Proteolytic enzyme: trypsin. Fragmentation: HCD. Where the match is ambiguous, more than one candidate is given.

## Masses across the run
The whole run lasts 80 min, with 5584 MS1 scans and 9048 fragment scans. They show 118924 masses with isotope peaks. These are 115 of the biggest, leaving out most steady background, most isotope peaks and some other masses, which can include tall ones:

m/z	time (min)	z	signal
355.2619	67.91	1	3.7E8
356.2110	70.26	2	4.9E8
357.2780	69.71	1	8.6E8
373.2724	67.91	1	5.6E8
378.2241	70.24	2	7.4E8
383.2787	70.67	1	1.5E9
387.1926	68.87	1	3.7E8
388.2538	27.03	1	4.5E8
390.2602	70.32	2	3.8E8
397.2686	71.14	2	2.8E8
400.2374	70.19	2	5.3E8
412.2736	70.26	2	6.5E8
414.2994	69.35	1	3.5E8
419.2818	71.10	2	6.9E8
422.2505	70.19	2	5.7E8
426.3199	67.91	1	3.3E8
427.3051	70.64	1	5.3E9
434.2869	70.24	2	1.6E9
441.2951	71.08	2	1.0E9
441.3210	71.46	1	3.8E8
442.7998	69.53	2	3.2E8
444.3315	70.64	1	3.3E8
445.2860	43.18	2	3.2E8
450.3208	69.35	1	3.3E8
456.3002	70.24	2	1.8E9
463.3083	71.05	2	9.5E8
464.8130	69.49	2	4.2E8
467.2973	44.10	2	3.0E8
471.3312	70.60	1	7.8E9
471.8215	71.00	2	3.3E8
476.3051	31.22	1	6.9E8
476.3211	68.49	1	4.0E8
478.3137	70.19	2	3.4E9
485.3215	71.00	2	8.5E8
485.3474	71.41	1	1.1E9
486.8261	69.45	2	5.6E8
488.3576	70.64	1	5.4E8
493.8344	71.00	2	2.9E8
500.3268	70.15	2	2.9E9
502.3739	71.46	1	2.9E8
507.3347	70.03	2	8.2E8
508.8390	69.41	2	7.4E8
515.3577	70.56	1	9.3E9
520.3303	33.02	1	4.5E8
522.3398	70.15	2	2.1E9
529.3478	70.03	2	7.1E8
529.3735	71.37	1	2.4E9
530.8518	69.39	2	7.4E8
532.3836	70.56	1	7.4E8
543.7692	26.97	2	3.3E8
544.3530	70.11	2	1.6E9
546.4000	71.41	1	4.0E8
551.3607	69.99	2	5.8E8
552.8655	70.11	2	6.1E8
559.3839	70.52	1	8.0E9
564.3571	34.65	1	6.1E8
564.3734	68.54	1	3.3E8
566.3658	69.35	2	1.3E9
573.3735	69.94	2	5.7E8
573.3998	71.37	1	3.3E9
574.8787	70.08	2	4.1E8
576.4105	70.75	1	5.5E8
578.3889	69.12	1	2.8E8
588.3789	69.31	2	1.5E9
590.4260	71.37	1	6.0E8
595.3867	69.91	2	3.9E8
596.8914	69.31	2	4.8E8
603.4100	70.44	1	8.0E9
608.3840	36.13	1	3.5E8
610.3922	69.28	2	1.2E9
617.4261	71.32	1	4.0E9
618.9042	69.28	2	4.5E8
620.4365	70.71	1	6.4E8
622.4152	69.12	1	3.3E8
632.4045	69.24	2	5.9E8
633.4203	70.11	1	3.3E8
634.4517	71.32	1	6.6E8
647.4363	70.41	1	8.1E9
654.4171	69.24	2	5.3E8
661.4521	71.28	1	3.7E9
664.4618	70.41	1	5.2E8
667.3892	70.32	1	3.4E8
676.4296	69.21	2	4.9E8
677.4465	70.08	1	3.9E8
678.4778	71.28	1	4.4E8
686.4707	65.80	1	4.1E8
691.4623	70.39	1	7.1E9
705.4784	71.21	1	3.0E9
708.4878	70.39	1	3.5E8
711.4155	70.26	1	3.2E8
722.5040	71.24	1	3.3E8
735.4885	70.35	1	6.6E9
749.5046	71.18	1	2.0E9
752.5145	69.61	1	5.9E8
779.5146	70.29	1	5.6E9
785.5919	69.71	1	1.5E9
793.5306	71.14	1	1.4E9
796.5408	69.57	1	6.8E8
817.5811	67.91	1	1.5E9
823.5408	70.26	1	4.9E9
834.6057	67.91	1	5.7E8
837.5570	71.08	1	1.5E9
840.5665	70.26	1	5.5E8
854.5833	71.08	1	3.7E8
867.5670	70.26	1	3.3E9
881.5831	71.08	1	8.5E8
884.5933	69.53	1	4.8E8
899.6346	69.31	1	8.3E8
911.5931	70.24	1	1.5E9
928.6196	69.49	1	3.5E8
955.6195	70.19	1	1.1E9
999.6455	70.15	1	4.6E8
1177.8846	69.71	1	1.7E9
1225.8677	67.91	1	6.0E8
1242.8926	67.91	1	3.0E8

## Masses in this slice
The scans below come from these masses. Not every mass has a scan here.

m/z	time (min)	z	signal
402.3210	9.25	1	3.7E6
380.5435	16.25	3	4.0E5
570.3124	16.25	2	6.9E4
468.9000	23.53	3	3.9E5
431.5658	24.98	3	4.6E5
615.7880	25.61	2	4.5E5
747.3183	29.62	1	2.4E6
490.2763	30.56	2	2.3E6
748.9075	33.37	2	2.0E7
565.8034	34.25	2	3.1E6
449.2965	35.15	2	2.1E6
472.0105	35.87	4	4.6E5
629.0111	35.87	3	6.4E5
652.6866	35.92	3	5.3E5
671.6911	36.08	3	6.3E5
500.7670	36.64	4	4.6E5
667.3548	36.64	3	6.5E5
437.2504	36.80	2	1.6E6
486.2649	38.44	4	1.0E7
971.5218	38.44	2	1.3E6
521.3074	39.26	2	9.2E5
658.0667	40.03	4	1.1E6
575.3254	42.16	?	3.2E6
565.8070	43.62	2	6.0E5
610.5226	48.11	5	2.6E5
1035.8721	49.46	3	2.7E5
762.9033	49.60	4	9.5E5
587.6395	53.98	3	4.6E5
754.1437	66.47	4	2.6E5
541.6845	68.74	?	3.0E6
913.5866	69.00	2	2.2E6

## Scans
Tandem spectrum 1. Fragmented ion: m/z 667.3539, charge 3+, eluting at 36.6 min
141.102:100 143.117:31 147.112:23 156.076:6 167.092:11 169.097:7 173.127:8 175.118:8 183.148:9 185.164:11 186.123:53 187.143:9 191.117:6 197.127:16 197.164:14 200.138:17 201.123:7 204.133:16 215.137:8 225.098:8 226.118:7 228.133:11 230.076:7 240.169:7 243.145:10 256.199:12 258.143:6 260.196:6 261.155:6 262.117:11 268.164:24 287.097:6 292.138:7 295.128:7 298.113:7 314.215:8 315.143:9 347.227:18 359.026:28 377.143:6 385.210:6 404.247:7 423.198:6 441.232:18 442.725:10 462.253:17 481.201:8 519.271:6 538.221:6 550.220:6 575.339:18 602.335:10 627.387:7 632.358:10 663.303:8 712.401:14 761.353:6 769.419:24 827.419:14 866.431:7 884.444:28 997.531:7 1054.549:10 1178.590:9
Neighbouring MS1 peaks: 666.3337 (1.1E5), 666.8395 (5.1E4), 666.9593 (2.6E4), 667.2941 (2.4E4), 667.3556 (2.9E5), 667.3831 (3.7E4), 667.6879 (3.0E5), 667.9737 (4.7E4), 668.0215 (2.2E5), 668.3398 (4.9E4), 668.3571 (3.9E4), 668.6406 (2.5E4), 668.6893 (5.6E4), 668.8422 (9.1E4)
ID: [+57.0215]-KVITAFNDDLNHLDSLK
Reliability: 0.90
Peak assignments:
y(1) +K	147.112
y(2) +L	260.196
y(3) +S	347.227
y(4) +D	462.253
y(5) +L	575.339
y(6) +H	712.401
y(9) +DLN	1054.549
b(1) +[+57.0215]-K	186.123
b(14) 2+	827.419
b(2)-NH3	268.164
FND internal	377.143

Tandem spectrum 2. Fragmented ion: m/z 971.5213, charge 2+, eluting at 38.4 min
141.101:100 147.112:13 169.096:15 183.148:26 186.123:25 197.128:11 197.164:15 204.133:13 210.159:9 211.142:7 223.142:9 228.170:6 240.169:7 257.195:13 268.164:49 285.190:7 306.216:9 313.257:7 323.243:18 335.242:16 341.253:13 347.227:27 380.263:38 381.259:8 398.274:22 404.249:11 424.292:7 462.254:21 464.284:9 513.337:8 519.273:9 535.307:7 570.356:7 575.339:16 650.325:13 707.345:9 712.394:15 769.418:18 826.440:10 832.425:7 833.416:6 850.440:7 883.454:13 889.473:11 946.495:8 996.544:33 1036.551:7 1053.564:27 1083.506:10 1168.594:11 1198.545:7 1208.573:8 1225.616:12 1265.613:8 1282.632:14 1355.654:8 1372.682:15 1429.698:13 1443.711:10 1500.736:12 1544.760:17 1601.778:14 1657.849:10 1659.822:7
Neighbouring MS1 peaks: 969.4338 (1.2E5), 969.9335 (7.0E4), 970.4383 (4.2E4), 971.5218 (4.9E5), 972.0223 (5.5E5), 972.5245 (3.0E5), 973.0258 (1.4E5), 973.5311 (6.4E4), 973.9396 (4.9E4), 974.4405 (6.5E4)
ID: KVITAFNDGLNH[+57.0215]LDSLK
Reliability: 0.60
Alternative assignments: [+57.0215]-KVITAFNDGLNHLDSLK - 0.10
Too few site-determining ions to place the modification firmly.
Peak assignments for the first candidate:
y(1) +K	147.112
y(3) +SL	347.227
y(4) +D	462.254
y(5) +L	575.339
y(6) +H[+57.0215]	769.418
y(7) +N	883.454
y(8) +L	996.544
y(9) +G	1053.564
y(10) +D	1168.594
y(11) +N	1282.632
y(12) +F	1429.698
y(13) +A	1500.736
y(14) +T	1601.778
b(2) +KV	228.170
b(3) +I	341.253
b(5) +TA	513.337
b(8) +FND	889.473
b(9) +G	946.495
y(11)-NH3	1265.613
b(2)-H2O	210.159
b(2)-NH3	211.142
b(3)-H2O	323.243
b(4)-H2O	424.292
b(15)-NH3 2+	833.416
a(3)	313.257

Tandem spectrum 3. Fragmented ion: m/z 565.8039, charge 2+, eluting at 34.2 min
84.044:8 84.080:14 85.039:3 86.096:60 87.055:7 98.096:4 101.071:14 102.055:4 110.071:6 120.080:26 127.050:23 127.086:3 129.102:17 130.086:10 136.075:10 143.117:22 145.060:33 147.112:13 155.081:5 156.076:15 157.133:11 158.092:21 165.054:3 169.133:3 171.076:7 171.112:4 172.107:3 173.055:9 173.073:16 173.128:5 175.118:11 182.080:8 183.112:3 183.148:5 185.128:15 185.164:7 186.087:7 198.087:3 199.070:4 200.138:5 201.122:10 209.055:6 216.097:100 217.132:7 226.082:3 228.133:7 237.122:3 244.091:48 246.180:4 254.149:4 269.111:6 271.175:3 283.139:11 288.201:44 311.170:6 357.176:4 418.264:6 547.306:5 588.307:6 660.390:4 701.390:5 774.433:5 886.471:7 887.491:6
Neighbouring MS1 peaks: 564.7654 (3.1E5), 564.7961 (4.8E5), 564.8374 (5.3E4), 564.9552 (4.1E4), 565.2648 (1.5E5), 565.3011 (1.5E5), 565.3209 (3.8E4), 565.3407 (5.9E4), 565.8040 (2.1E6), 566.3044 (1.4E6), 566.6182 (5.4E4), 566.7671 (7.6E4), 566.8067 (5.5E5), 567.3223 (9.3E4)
ID: [+57.0215]-DALNIETAVK
Reliability: 0.85
Peak assignments:
y(1) +K	147.112
y(2) +V	246.180
y(4) +TA	418.264
y(5) +E	547.306
y(6) +I	660.390
y(7) +N	774.433
b(1) +[+57.0215]-D	173.055
b(2) +A	244.091
b(3) +L	357.176
y(1)-H2O	129.102
y(1)-NH3	130.086
b(2)-H2O	226.082
a(1)	145.060
a(2)	216.097
AV-CO internal	143.117
AL-CO internal	157.133
AV internal	171.112
AL internal	185.128
LN-CO internal	200.138
LN internal	228.133
imm. E-H2O	84.044
imm. K-NH3	84.080
imm. L/I	86.096
imm. N	87.055
imm. E	102.055

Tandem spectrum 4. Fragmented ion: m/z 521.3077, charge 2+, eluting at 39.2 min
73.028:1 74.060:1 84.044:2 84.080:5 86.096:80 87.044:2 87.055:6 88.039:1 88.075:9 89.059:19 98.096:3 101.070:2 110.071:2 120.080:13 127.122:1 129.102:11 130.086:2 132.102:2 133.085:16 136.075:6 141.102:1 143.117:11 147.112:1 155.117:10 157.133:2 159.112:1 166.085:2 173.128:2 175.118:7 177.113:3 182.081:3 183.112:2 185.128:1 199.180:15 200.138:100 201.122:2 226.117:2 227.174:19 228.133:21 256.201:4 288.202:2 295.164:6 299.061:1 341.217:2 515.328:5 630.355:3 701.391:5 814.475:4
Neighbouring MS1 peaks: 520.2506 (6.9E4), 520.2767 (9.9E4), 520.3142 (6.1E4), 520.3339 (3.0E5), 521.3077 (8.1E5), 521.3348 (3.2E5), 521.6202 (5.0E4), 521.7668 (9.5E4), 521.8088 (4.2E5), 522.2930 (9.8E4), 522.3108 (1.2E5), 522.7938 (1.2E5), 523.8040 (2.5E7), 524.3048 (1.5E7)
ID: [+57.0215]-GLLADNLIR
Reliability: 0.70
Peak assignments:
y(1) +R	175.118
y(2) +I	288.202
y(4) +NL	515.328
y(5) +D	630.355
y(6) +A	701.391
y(7) +L	814.475
b(2) +[+57.0215]-GL	228.133
b(3) +L	341.217
a(1)	87.055
a(2)	200.138
LA-CO internal	157.133
LA internal	185.128
LL-CO internal	199.180
LL internal	227.174
imm. L/I	86.096
imm. D	88.039

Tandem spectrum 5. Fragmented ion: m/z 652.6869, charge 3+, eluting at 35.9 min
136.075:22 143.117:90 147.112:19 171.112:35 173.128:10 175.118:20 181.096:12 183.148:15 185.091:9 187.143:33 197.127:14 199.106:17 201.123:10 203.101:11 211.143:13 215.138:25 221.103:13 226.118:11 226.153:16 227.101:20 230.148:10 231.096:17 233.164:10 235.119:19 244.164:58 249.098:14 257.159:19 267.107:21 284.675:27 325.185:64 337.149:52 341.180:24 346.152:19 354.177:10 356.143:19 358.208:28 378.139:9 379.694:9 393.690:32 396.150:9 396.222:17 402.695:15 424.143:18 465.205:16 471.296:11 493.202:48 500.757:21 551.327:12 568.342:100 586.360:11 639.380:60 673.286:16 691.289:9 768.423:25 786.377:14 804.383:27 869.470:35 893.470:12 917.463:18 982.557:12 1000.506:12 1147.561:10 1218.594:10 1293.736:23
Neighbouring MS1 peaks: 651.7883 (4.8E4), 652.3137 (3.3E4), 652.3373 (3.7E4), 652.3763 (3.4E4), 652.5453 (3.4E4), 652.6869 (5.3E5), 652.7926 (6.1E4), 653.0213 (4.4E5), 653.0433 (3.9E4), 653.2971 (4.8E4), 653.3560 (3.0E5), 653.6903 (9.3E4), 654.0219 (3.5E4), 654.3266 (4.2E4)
ID: VAPEEHPTLLTEAPLNPK
Reliability: 0.99
Peak assignments:
y(1) +K	147.112
y(2) +P	244.164
y(3) +N	358.208
y(4) +L	471.296
y(5) +P	568.342
y(5) 2+	284.675
y(6) +A	639.380
y(7) +E	768.423
y(8) +T	869.470
y(9) +L	982.557
y(12) +PTL	1293.736
y(16) 2+	893.470
b(2) +VA	171.112
y(2)-H2O	226.153
y(3)-NH3	341.180
a(2)	143.117
PLN internal	325.185
PEE internal	356.143
EEH-H2O internal	378.139
EEH internal	396.150
APLN internal	396.222
EHPT internal	465.205
PEEH internal	493.202

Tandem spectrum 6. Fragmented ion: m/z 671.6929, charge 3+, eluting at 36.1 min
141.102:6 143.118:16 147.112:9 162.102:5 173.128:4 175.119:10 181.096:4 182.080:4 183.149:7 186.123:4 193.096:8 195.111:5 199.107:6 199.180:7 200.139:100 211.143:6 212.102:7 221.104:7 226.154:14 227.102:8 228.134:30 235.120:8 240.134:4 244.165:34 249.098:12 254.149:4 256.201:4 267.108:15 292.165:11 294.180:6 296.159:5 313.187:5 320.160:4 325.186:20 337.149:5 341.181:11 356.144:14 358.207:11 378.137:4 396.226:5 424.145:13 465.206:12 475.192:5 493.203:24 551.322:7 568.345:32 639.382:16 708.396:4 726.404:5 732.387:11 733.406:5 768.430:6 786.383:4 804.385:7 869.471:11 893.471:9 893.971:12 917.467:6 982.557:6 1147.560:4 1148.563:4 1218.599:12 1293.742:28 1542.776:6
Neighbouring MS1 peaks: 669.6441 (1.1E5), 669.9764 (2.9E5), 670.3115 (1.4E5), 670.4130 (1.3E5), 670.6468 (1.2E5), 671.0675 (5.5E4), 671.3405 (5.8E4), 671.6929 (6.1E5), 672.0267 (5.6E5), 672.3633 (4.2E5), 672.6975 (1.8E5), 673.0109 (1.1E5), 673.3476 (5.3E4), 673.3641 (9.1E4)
Compared with scan 5, the neutral mass is about 57.02 Da heavier. The peaks in common include that scan's y(3), y(5), y(6), y(7), y(8), y(9), y(12) and y(16) 2+. Moved by the same mass: that scan's b(2) to 228.134.
ID: [+57.0215]-VAPEEHPTLLTEAPLNPK
Reliability: 0.75
Peak assignments:
y(1) +K	147.112
y(2) +P	244.165
y(3) +N	358.207
y(5) +PL	568.345
y(6) +A	639.382
y(7) +E	768.430
y(8) +T	869.471
y(9) +L	982.557
y(12) +PTL	1293.742
y(16) 2+	893.471
b(2) +[+57.0215]-VA	228.134
b(3) +P	325.186
b(14)	1542.776
y(2)-H2O	226.154
y(3)-NH3	341.181
y(5)-NH3	551.322
a(2)	200.139
PT-H2O internal	181.096
PL-CO internal	183.149
PT internal	199.107
PL internal	211.143
NP internal	212.102
PE internal	227.102
HP internal	235.120
EH-H2O internal	249.098
EH internal	267.108
PEE internal	356.144
APLN internal	396.226
EHPT internal	465.206
PEEH internal	493.203
y(16) 2+ isotope	893.971

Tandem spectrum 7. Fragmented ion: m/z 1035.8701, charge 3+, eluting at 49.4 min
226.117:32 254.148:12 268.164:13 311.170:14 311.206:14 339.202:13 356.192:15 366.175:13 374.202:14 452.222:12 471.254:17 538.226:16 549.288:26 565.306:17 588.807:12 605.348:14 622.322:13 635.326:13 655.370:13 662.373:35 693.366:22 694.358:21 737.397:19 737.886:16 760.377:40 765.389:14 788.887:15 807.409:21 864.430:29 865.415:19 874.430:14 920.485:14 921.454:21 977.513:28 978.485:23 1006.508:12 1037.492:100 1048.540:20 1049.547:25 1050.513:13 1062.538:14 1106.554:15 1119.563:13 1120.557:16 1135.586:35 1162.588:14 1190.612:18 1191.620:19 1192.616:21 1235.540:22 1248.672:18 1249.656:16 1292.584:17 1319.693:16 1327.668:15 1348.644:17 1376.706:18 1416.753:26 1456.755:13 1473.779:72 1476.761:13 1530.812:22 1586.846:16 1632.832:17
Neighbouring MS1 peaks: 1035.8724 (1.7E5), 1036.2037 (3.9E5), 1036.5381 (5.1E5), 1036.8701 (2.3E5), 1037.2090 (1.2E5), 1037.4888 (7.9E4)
ID: K[+114.0317]VADALANAAGHLDDLPGALSALSDLHAHK
Reliability: 0.35
Peak assignments:
y(5)	605.348
y(7) +SD	807.409
y(8) +L	920.485
y(11) +LSA	1191.620
y(13) +GA	1319.693
y(14) +P	1416.753
b(15) 2+	788.887
y(11) isotope	1192.616

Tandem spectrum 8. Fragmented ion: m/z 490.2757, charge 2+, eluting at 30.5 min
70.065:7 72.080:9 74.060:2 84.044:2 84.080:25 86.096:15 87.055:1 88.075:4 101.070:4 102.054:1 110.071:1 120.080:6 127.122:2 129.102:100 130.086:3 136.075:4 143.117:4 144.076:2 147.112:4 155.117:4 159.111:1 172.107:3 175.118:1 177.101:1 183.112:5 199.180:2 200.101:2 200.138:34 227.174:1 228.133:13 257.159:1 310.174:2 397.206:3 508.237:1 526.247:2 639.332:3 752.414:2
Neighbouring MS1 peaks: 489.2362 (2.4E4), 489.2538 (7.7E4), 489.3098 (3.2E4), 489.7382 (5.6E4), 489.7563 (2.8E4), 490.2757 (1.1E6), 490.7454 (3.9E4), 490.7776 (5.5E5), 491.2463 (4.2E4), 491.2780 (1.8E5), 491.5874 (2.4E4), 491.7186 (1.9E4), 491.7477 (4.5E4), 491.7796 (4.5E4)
ID: [+57.0215]-VAIIESYK
Reliability: 0.70
Peak assignments:
y(1) +K	147.112
y(2) +Y	310.174
y(3) +S	397.206
y(4) +E	526.247
y(5) +I	639.332
y(6) +I	752.414
b(2) +[+57.0215]-VA	228.133
y(1)-NH3	130.086
y(4)-H2O	508.237
a(1)	129.102
a(2)	200.138
II-CO internal	199.180
II internal	227.174
imm. V	72.080
imm. E-H2O	84.044
imm. K-NH3	84.080
imm. L/I	86.096
imm. E	102.054
imm. Y	136.075

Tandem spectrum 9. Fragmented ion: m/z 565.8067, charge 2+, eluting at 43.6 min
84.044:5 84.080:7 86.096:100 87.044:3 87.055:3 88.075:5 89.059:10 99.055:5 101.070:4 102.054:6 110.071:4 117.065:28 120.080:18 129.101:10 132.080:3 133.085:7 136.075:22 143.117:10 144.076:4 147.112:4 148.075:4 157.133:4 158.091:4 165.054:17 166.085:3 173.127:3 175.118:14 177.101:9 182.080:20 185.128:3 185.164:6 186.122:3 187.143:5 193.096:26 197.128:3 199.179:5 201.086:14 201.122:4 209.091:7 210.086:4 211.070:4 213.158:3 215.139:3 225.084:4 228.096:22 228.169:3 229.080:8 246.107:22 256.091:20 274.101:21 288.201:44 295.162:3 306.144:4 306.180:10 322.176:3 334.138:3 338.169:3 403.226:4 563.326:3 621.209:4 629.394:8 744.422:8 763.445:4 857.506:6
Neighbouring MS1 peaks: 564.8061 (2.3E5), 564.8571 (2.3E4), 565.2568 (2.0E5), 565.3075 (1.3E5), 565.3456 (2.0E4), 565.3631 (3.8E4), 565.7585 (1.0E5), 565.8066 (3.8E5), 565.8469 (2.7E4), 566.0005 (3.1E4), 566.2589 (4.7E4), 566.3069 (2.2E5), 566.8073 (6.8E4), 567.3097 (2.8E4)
ID: SE[+57.0215]IDLLDIR
Reliability: 0.60
Alternative assignments: [+57.0215]-SELDLLDIR - 0.15
Peak assignments for the first candidate:
y(1) +R	175.118
y(2) +I	288.201
y(3) +D	403.226
y(5) +LL	629.394
y(6) +D	744.422
y(7) +I	857.506
b(2) +SE[+57.0215]	274.101
y(1)-NH3	158.091
b(2)-H2O	256.091
a(2)	246.107
imm. L/I	86.096

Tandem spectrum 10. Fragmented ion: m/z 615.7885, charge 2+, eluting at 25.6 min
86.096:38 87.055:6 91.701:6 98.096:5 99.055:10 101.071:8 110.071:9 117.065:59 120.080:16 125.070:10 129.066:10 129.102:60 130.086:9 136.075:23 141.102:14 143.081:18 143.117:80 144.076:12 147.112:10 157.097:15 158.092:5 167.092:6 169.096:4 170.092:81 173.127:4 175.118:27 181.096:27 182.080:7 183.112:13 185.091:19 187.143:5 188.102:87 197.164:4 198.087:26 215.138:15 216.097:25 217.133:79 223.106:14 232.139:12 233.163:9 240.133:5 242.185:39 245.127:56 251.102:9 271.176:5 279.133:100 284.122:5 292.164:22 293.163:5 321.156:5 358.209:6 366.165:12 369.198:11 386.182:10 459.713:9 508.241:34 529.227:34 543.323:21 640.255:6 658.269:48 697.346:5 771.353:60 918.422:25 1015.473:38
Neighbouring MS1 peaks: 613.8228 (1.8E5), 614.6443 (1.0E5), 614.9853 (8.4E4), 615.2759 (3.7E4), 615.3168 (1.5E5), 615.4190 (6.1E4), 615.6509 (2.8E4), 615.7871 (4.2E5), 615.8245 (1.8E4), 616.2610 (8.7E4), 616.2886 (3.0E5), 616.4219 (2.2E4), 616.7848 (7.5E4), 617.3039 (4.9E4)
ID: [+57.0215]-SAPFIEC[+57.0215]HGR
Reliability: 0.70
Peak assignments:
y(1) +R	175.118
y(2) +G	232.139
y(3) +H	369.198
y(4) +C[+57.0215]	529.227
y(5) +E	658.269
y(6) +I	771.353
y(6) 2+	386.182
y(7) +F	918.422
y(7) 2+	459.713
y(8) +P	1015.473
y(8) 2+	508.241
b(2) +[+57.0215]-SA	216.097
y(1)-NH3	158.092
y(5)-H2O	640.255
b(2)-H2O	198.087
a(1)	117.065
a(2)	188.102
PFI internal	358.209
imm. L/I	86.096
imm. H	110.071
imm. F	120.080

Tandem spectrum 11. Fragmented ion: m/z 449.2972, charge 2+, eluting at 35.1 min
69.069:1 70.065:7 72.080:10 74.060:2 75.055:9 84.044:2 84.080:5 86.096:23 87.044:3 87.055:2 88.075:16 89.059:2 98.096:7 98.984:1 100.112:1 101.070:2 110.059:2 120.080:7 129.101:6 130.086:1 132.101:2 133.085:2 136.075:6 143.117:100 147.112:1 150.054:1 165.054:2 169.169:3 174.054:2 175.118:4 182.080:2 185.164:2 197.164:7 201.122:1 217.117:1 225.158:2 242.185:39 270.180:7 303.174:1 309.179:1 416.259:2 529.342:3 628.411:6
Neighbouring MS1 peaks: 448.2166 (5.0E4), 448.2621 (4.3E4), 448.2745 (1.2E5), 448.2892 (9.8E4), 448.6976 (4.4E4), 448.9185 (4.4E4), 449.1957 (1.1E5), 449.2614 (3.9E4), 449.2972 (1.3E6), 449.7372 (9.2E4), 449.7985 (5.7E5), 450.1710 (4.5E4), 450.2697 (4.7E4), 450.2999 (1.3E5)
ID: [+57.0215]-IVVLLQR
Reliability: 0.65
Peak assignments:
y(1) +R	175.118
y(2) +Q	303.174
y(3) +L	416.259
y(4) +L	529.342
y(5) +V	628.411
b(2) +[+57.0215]-IV	270.180
a(1)	143.117
a(2)	242.185
imm. V	72.080
imm. Q-NH3	84.044
imm. L/I	86.096
imm. Q	101.070

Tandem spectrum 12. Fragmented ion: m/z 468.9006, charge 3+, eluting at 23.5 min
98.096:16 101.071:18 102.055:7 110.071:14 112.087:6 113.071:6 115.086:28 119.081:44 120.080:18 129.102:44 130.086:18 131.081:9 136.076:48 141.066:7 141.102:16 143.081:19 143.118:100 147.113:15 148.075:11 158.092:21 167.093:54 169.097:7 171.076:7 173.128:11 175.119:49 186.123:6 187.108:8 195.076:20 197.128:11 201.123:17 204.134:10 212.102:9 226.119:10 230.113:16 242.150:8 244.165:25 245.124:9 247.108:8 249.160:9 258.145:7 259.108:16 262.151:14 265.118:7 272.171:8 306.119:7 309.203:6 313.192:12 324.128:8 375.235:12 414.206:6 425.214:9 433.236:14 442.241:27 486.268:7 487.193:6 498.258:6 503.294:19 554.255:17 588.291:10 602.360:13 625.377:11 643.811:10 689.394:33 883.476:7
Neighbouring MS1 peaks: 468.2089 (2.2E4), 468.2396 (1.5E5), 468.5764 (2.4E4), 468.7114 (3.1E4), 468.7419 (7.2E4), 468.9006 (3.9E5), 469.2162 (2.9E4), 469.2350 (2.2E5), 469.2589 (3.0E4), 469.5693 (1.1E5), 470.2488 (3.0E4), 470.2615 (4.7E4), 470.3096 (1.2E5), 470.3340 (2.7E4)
ID: TQYEH[+57.0215]SVQISR
Reliability: 0.75
Peak assignments:
y(1) +R	175.119
y(2) +S	262.151
y(3) +I	375.235
y(4) +Q	503.294
y(5) +V	602.360
y(6) +S	689.394
y(7) +H[+57.0215]	883.476
y(7) 2+	442.241
y(9) 2+ +YE	588.291
b(2) +TQ	230.113
y(1)-NH3	158.092
y(2)-NH3	245.124
y(4)-NH3	486.268
y(7)-H2O 2+	433.236
y(10)-NH3 2+	643.811
b(2)-H2O	212.102
YEH[+57.0215] internal	487.193
imm. Q	101.071
imm. E	102.055
imm. H	110.071
imm. R-NH3	112.087
imm. Y	136.076

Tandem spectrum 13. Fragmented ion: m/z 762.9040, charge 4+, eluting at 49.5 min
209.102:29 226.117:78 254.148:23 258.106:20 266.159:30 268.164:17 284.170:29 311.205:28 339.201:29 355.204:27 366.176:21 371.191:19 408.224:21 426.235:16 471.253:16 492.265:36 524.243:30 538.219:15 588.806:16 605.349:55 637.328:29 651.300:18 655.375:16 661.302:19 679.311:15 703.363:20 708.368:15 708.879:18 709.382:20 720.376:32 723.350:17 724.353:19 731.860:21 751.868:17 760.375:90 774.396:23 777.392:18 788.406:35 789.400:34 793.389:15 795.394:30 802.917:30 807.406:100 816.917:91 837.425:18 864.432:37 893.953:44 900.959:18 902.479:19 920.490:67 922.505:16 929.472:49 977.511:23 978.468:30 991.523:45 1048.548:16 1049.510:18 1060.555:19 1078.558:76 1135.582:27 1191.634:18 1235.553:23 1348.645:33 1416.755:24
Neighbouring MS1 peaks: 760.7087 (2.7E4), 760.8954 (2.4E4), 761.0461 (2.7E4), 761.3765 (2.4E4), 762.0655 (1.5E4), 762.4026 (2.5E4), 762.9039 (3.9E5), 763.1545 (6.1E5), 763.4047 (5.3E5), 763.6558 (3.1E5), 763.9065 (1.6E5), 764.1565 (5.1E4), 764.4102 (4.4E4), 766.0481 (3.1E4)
ID: none found

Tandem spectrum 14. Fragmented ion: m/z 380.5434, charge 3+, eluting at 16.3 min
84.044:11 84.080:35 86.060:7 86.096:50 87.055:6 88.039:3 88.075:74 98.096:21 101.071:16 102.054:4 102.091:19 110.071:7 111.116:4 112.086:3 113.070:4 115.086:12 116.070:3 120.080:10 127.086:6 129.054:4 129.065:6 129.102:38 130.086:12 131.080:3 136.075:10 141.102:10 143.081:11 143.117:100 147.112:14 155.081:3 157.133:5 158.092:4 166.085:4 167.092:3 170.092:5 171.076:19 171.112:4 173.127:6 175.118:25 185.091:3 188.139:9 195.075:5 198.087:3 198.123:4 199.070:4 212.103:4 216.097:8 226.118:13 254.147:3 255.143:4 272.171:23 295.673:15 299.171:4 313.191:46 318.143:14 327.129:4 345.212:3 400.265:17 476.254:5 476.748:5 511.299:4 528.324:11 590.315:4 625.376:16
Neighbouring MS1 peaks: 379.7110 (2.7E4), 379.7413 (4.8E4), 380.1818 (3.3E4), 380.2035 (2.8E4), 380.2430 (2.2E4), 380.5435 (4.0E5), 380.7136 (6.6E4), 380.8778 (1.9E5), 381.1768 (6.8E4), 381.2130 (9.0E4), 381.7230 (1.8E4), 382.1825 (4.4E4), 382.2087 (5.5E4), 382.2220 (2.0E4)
ID: [+57.0215]-IQTDPQKPR
Reliability: 0.90
Peak assignments:
y(1) +R	175.118
y(2) +P	272.171
y(3) +K	400.265
y(4) +Q	528.324
y(5) +P	625.376
y(5) 2+	313.191
b(1) +[+57.0215]-I	171.112
b(2) +Q	299.171
y(1)-NH3	158.092
y(2)-NH3	255.143
y(4)-NH3	511.299
y(8)-H2O 2+	476.254
y(8)-NH3 2+	476.748
a(1)	143.117
imm. Q-NH3	84.044
imm. K-NH3	84.080
imm. L/I	86.096
imm. D	88.039
imm. Q	101.071
imm. R-NH3	112.086

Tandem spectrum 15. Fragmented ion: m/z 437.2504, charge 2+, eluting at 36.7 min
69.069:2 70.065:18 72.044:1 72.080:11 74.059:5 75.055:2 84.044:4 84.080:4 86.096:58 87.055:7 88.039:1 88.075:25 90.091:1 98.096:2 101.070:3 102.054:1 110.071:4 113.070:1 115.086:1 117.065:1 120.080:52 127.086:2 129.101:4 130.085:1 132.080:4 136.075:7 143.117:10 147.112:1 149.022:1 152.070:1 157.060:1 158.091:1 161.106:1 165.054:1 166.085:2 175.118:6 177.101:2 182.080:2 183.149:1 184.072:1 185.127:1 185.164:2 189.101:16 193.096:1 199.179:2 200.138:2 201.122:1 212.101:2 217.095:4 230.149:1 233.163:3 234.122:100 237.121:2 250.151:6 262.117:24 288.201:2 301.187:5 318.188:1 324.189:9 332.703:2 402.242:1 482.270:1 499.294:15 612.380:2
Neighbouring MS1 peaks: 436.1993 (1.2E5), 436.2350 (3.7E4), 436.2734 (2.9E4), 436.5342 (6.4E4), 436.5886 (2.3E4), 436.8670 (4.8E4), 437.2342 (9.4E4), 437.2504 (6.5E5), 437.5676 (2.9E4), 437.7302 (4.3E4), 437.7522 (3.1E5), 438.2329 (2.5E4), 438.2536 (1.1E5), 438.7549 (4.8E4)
ID: [+57.0215]-GFIPNIR
Reliability: 0.65
Peak assignments:
y(1) +R	175.118
y(2) +I	288.201
y(3) +N	402.242
y(4) +P	499.294
y(4) 2+	250.151
y(5) +I	612.380
b(2) +[+57.0215]-GF	262.117
y(1)-NH3	158.091
y(4)-NH3	482.270
a(1)	87.055
a(2)	234.122
PN internal	212.101
imm. P	70.065
imm. L/I	86.096
imm. F	120.080

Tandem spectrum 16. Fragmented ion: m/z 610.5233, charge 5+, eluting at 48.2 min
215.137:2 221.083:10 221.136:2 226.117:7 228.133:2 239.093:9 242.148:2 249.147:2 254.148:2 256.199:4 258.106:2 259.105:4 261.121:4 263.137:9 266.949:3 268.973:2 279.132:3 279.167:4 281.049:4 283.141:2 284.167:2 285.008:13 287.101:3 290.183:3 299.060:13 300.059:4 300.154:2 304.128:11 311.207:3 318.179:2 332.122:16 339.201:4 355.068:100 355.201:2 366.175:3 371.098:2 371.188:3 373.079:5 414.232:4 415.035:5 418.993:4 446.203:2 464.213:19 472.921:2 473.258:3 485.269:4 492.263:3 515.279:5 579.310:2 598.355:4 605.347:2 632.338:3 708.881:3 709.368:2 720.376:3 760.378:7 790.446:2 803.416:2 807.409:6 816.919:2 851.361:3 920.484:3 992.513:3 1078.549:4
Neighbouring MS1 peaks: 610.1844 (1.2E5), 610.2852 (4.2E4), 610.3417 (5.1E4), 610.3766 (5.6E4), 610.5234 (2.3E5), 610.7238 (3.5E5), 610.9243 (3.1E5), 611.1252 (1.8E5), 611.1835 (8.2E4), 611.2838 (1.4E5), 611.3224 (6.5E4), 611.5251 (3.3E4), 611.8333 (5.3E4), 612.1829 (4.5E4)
ID: KVADALANAAGH[+57.0215]LDDLPGALSALSDLHAHK
Reliability: 0.30
Peak assignments:
y(2) +HK	284.167
y(3) +A	355.201
y(4) +H	492.263
y(5) +L	605.347
y(6) +D	720.376
y(7) +S	807.409
y(8) +L	920.484
y(10) +SA	1078.549
y(14) 2+	708.881
y(14) 3+	472.921
b(4)	414.232
b(5) +A	485.269
b(6) +L	598.355
b(15) 2+	760.378
b(16) 2+ +L	816.919
y(14) 3+ isotope	473.258

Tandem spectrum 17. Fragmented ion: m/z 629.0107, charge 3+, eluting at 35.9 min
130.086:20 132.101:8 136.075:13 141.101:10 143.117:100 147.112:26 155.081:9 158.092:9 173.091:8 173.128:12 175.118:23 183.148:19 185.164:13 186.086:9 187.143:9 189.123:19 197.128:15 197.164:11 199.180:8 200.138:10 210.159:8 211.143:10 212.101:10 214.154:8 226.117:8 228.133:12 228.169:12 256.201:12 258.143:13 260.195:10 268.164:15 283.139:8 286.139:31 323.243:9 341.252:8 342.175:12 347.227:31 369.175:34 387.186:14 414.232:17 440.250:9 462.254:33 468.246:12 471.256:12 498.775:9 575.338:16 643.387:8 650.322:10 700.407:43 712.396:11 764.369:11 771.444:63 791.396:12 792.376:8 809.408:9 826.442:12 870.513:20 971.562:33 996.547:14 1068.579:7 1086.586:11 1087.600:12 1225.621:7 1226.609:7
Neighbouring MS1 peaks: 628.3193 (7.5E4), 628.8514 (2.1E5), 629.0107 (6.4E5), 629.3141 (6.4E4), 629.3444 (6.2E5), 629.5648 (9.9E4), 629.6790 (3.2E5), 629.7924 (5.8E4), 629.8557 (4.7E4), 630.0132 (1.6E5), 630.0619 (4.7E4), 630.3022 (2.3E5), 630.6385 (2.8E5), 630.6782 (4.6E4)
ID: KVITAFNDGLNHLDSLK
Reliability: 0.99
Peak assignments:
y(1) +K	147.112
y(2) +L	260.195
y(3) +S	347.227
y(4) +D	462.254
y(5) +L	575.338
y(6) +H	712.396
y(7) +N	826.442
y(9) +GL	996.547
y(9) 2+	498.775
y(11) +ND	1225.621
b(2) +KV	228.169
b(3) +I	341.252
y(1)-NH3	130.086
y(7)-NH3	809.408
y(14)-NH3 2+	764.369
b(2)-H2O	210.159
b(2)-NH3	211.143
b(3)-H2O	323.243
DGL internal	286.139

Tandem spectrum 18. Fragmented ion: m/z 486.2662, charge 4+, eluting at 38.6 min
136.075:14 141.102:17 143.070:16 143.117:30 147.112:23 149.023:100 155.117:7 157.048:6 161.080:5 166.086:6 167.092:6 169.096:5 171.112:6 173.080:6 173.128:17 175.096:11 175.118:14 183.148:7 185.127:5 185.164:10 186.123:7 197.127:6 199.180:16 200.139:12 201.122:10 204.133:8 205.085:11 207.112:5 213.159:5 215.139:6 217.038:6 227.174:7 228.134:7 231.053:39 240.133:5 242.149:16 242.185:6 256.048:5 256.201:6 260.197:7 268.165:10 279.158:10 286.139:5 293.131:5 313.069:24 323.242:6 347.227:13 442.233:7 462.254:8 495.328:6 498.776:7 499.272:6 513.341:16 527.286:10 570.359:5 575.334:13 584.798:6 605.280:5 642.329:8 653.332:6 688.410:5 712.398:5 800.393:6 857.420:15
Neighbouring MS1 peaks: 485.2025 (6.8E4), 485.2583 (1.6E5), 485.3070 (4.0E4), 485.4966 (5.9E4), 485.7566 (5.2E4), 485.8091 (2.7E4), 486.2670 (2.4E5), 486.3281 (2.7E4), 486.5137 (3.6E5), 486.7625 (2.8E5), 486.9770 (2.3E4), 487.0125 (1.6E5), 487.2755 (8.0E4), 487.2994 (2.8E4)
ID: KVITAFNDGLNH[+57.0215]LDSLK
Reliability: 0.40
Alternative assignments: [+57.0215]-KVITAFNDGLNHLDSLK - 0.25
Too few site-determining ions to place the modification firmly.
Peak assignments for the first candidate:
y(1) +K	147.112
y(2) +L	260.197
y(3) +S	347.227
y(4) +D	462.254
y(5) +L	575.334
y(7) 2+ +NH[+57.0215]	442.233
y(8) 2+ +L	498.776
y(9) 2+ +G	527.286
y(10) 2+ +D	584.798
b(5)	513.341
y(2)-H2O	242.185
b(3)-H2O	323.242
b(5)-H2O	495.328

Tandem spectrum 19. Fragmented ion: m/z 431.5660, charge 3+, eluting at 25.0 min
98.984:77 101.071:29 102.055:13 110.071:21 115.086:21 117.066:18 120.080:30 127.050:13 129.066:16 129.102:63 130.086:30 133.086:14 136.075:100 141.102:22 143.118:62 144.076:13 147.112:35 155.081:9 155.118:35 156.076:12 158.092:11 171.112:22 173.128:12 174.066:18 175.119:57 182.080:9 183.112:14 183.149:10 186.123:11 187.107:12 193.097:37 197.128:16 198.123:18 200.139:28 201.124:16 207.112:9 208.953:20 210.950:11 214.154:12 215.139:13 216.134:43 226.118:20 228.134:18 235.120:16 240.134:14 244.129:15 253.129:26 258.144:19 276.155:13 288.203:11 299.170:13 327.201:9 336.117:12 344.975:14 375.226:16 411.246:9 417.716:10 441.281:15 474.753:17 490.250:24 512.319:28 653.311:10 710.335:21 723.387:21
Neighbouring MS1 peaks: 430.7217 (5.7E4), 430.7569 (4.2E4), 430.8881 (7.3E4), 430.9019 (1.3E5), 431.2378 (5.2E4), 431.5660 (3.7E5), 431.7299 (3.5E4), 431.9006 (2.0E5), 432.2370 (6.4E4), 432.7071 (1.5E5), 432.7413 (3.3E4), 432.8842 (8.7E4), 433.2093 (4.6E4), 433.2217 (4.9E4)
ID: [+57.0215]-KALAAAGYDVEK
Reliability: 0.70
Peak assignments:
y(1) +K	147.112
y(2) +E	276.155
y(3) +V	375.226
y(4) +D	490.250
y(5) +Y	653.311
y(6) +G	710.335
b(1) +[+57.0215]-K	186.123
b(4) +ALA	441.281
b(5) +A	512.319
y(1)-H2O	129.102
y(1)-NH3	130.086
y(2)-H2O	258.144
b(2)-NH3	240.134
b(2)-H2O 2+	120.080
ALAA internal	327.201
GYD internal	336.117
imm. E	102.055
imm. Y	136.075

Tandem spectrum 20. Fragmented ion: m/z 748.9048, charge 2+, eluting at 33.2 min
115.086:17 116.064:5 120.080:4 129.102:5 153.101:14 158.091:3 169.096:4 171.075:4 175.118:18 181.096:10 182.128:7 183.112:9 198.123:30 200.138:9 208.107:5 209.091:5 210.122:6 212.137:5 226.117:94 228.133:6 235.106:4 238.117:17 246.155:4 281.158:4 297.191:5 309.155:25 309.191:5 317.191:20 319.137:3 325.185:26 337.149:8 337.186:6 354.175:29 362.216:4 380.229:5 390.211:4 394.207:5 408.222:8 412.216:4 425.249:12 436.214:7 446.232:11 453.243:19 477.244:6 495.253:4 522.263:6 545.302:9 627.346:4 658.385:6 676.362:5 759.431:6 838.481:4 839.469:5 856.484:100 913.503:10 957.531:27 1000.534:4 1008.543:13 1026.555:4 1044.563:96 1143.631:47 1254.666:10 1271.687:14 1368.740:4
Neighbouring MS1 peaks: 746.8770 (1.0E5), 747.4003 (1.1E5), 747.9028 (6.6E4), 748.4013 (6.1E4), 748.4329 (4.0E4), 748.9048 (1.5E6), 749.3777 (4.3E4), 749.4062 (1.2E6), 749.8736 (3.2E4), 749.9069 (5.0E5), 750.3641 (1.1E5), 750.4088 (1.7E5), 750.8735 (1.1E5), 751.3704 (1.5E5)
ID: [+57.0215]-APQVSTPTLVEAAR
Reliability: 0.55
Peak assignments:
y(1) +R	175.118
y(2) +A	246.155
y(3) +A	317.191
y(4) +E	446.232
y(5) +V	545.302
y(6) +L	658.385
y(7) +T	759.431
y(8) +P	856.484
y(9) +T	957.531
y(10) +S	1044.563
y(11) +V	1143.631
y(12) +Q	1271.687
y(13) +P	1368.740
b(2) +[+57.0215]-AP	226.117
b(3) +Q	354.175
b(4) +V	453.243
y(1)-NH3	158.091
y(8)-H2O	838.481
y(10)-H2O	1026.555
y(12)-NH3	1254.666
y(12)-H2O 2+	627.346
y(13)-NH3 2+	676.362
b(2)-H2O	208.107
b(3)-NH3	337.149
b(4)-NH3	436.214
b(5)-H2O	522.263
a(2)	198.123
a(4)	425.249
QV-CO internal	200.138
QV internal	228.133
PQV internal	325.185
PQVS internal	412.216

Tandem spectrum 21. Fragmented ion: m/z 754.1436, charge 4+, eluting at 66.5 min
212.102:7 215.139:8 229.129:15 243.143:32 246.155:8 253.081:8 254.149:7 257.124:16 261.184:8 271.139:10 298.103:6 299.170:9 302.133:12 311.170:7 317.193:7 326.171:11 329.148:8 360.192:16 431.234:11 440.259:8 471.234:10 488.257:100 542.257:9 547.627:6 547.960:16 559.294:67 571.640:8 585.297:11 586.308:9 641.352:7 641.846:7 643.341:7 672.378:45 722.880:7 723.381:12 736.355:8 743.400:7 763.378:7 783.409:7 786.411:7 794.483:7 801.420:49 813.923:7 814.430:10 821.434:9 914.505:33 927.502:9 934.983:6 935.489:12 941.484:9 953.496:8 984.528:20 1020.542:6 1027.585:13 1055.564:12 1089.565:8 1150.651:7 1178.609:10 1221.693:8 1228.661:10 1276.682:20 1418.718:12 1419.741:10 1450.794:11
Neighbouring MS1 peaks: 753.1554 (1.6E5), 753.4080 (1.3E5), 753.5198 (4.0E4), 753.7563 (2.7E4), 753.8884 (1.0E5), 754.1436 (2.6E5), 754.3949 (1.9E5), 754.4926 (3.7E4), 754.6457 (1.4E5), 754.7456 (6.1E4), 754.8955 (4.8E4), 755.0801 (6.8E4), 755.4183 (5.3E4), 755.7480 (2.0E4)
ID: IGVGAPVYM[+15.9949]AAVLEYLTAEILELAGNAAR plus a sodium ion in place of a proton (+21.982 Da), site not determined
Reliability: 0.70
Alternative assignments: IGVGAP[+15.9949]VYMAAVLEYLTAEILELAGNAAR + a sodium ion in place of a proton (+21.982 Da) (site open) - 0.20
Too few site-determining ions to place the modification firmly.
Peak assignments for the first candidate:
y(2) +AR	246.155
y(3) +A	317.193
y(4) +N	431.234
y(5) +G	488.257
y(6) +A	559.294
y(7) +L	672.378
y(8) +E	801.420
y(9) +L	914.505
y(10) +I	1027.585
y(11) +E[+21.9819]	1178.609
y(15) 2+	813.923
y(17) 2+ +LE	934.983
y(18) 2+ +V	984.528
y(20) 2+ +AA	1055.564
y(2)-NH3	229.129
y(5)-NH3	471.234
y(8)-H2O	783.409
y(14)-H2O 2+	723.381
LT internal	215.139
NAA internal	257.124
PVY internal	360.192
y(15) 2+ isotope	814.430
y(17) 2+ isotope	935.489

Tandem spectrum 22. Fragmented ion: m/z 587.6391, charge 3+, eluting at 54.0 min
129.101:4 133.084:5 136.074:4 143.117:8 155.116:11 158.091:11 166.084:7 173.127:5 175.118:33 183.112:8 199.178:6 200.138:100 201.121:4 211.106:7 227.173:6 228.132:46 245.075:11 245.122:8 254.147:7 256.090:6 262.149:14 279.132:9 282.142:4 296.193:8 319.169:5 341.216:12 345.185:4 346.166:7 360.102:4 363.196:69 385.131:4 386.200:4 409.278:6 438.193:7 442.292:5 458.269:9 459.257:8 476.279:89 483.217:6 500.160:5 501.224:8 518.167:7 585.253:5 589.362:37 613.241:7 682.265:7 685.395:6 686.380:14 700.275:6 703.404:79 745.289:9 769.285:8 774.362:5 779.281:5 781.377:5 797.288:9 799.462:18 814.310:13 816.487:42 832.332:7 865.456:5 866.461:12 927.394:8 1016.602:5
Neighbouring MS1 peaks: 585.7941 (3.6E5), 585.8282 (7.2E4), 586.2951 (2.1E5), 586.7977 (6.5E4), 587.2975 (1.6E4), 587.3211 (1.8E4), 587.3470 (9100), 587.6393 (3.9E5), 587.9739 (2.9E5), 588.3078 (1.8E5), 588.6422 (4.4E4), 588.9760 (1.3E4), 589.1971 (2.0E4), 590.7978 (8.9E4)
ID: [+57.0215]-GLGTDEDSILNLLTSR
Reliability: 0.65
Peak assignments:
y(1) +R	175.118
y(2) +S	262.149
y(3) +T	363.196
y(4) +L	476.279
y(5) +L	589.362
y(6) +N	703.404
y(7) +L	816.487
y(9) +SI	1016.602
b(2) +[+57.0215]-GL	228.132
b(4) +GT	386.200
b(5) +D	501.224
b(7) +ED	745.289
b(8) +S	832.332
y(1)-NH3	158.091
y(2)-NH3	245.122
y(3)-H2O	345.185
y(3)-NH3	346.166
y(4)-H2O	458.269
y(4)-NH3	459.257
y(6)-H2O	685.395
y(6)-NH3	686.380
y(7)-NH3	799.462
b(5)-H2O	483.217
b(8)-H2O	814.310
b(9)-H2O	927.394
a(2)	200.138
SI-CO internal	173.127
SI-H2O internal	183.112
IL-CO internal	199.178
SI internal	201.121
IL internal	227.173
DE internal	245.075
ILN internal	341.216
DED internal	360.102

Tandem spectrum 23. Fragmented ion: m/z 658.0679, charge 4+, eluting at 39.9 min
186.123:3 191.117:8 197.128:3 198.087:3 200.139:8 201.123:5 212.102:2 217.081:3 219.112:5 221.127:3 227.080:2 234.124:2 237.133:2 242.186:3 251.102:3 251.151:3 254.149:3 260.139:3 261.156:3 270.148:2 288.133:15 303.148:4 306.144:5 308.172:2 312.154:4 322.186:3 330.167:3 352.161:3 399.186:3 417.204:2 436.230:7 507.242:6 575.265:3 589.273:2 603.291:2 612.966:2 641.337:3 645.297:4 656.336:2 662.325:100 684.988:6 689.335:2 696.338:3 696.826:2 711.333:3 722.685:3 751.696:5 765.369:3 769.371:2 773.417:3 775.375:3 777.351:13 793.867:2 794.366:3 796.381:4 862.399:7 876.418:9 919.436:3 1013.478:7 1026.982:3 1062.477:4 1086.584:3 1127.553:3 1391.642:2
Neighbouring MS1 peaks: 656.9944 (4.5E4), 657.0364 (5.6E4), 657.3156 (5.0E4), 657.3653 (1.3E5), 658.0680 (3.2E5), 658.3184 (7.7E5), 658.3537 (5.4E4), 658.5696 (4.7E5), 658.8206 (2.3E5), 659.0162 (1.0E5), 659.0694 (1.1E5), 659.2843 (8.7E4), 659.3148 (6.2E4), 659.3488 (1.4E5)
ID: GTFASLSELH[+57.0215]C[+57.0215]DKLHVDPENFR
Reliability: 0.40
Alternative assignments: GTFASLSELHC[+57.0215]DK[+57.0215]LHVDPENFR - 0.20; GTFASLSELHC[+57.0215]D[+57.0215]KLHVDPENFR - 0.10
Too few site-determining ions to place the modification firmly.
Peak assignments for the first candidate:
y(2) +FR	322.186
y(3) +N	436.230
y(5) +PE	662.325
y(6) +D	777.351
y(7) +V	876.418
y(8) +H	1013.478
y(8) 2+	507.242
y(12) 2+	765.369
y(13) 2+ +H[+57.0215]	862.399
y(13) 3+	575.265
y(14) 3+ +L	612.966
y(16) 2+ +SE	1026.982
y(16) 3+	684.988
y(17) 3+ +L	722.685
y(18) 3+ +S	751.696
y(19) 3+ +A	775.375
b(3) +GTF	306.144
y(5)-NH3	645.297
b(3)-H2O	288.133
FA-CO internal	191.117
SL internal	201.123
SE internal	217.081
FA internal	219.112
HV internal	237.133
KL internal	242.186
LH internal	251.151
LH[+57.0215] internal	308.172
VDP internal	312.154
LSE internal	330.167
HVD internal	352.161

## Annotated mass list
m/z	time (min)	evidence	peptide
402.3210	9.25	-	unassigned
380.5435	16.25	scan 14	[+57.0215]-IQTDPQKPR
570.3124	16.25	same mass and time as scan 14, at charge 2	[+57.0215]-IQTDPQKPR
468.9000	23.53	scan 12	TQYEH[+57.0215]SVQISR (uncertain)
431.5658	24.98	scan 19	[+57.0215]-KALAAAGYDVEK (uncertain)
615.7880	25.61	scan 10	[+57.0215]-SAPFIEC[+57.0215]HGR (uncertain)
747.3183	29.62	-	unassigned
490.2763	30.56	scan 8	[+57.0215]-VAIIESYK (uncertain)
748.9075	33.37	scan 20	[+57.0215]-APQVSTPTLVEAAR (uncertain)
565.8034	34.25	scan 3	[+57.0215]-DALNIETAVK
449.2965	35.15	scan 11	[+57.0215]-IVVLLQR (uncertain)
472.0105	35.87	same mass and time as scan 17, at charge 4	KVITAFNDGLNHLDSLK
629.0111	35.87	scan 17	KVITAFNDGLNHLDSLK
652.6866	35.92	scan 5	VAPEEHPTLLTEAPLNPK
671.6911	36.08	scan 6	[+57.0215]-VAPEEHPTLLTEAPLNPK (uncertain)
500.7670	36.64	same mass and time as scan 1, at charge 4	[+57.0215]-KVITAFNDDLNHLDSLK
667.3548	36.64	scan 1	[+57.0215]-KVITAFNDDLNHLDSLK
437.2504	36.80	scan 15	[+57.0215]-GFIPNIR (uncertain)
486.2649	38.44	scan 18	KVITAFNDGLNH[+57.0215]LDSLK (only a guess)
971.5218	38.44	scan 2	KVITAFNDGLNH[+57.0215]LDSLK (uncertain)
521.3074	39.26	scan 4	[+57.0215]-GLLADNLIR (uncertain)
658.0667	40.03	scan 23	GTFASLSELH[+57.0215]C[+57.0215]DKLHVDPENFR (only a guess)
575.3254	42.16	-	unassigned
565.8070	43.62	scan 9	SE[+57.0215]IDLLDIR (uncertain)
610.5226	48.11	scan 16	KVADALANAAGH[+57.0215]LDDLPGALSALSDLHAHK (only a guess)
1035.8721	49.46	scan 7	K[+114.0317]VADALANAAGHLDDLPGALSALSDLHAHK (only a guess)
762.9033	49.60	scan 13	unassigned
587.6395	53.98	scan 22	[+57.0215]-GLGTDEDSILNLLTSR (uncertain)
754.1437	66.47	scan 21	IGVGAPVYM[+15.9949]AAVLEYLTAEILELAGNAAR + a sodium ion in place of a proton (+21.982 Da) (site open) (site uncertain)
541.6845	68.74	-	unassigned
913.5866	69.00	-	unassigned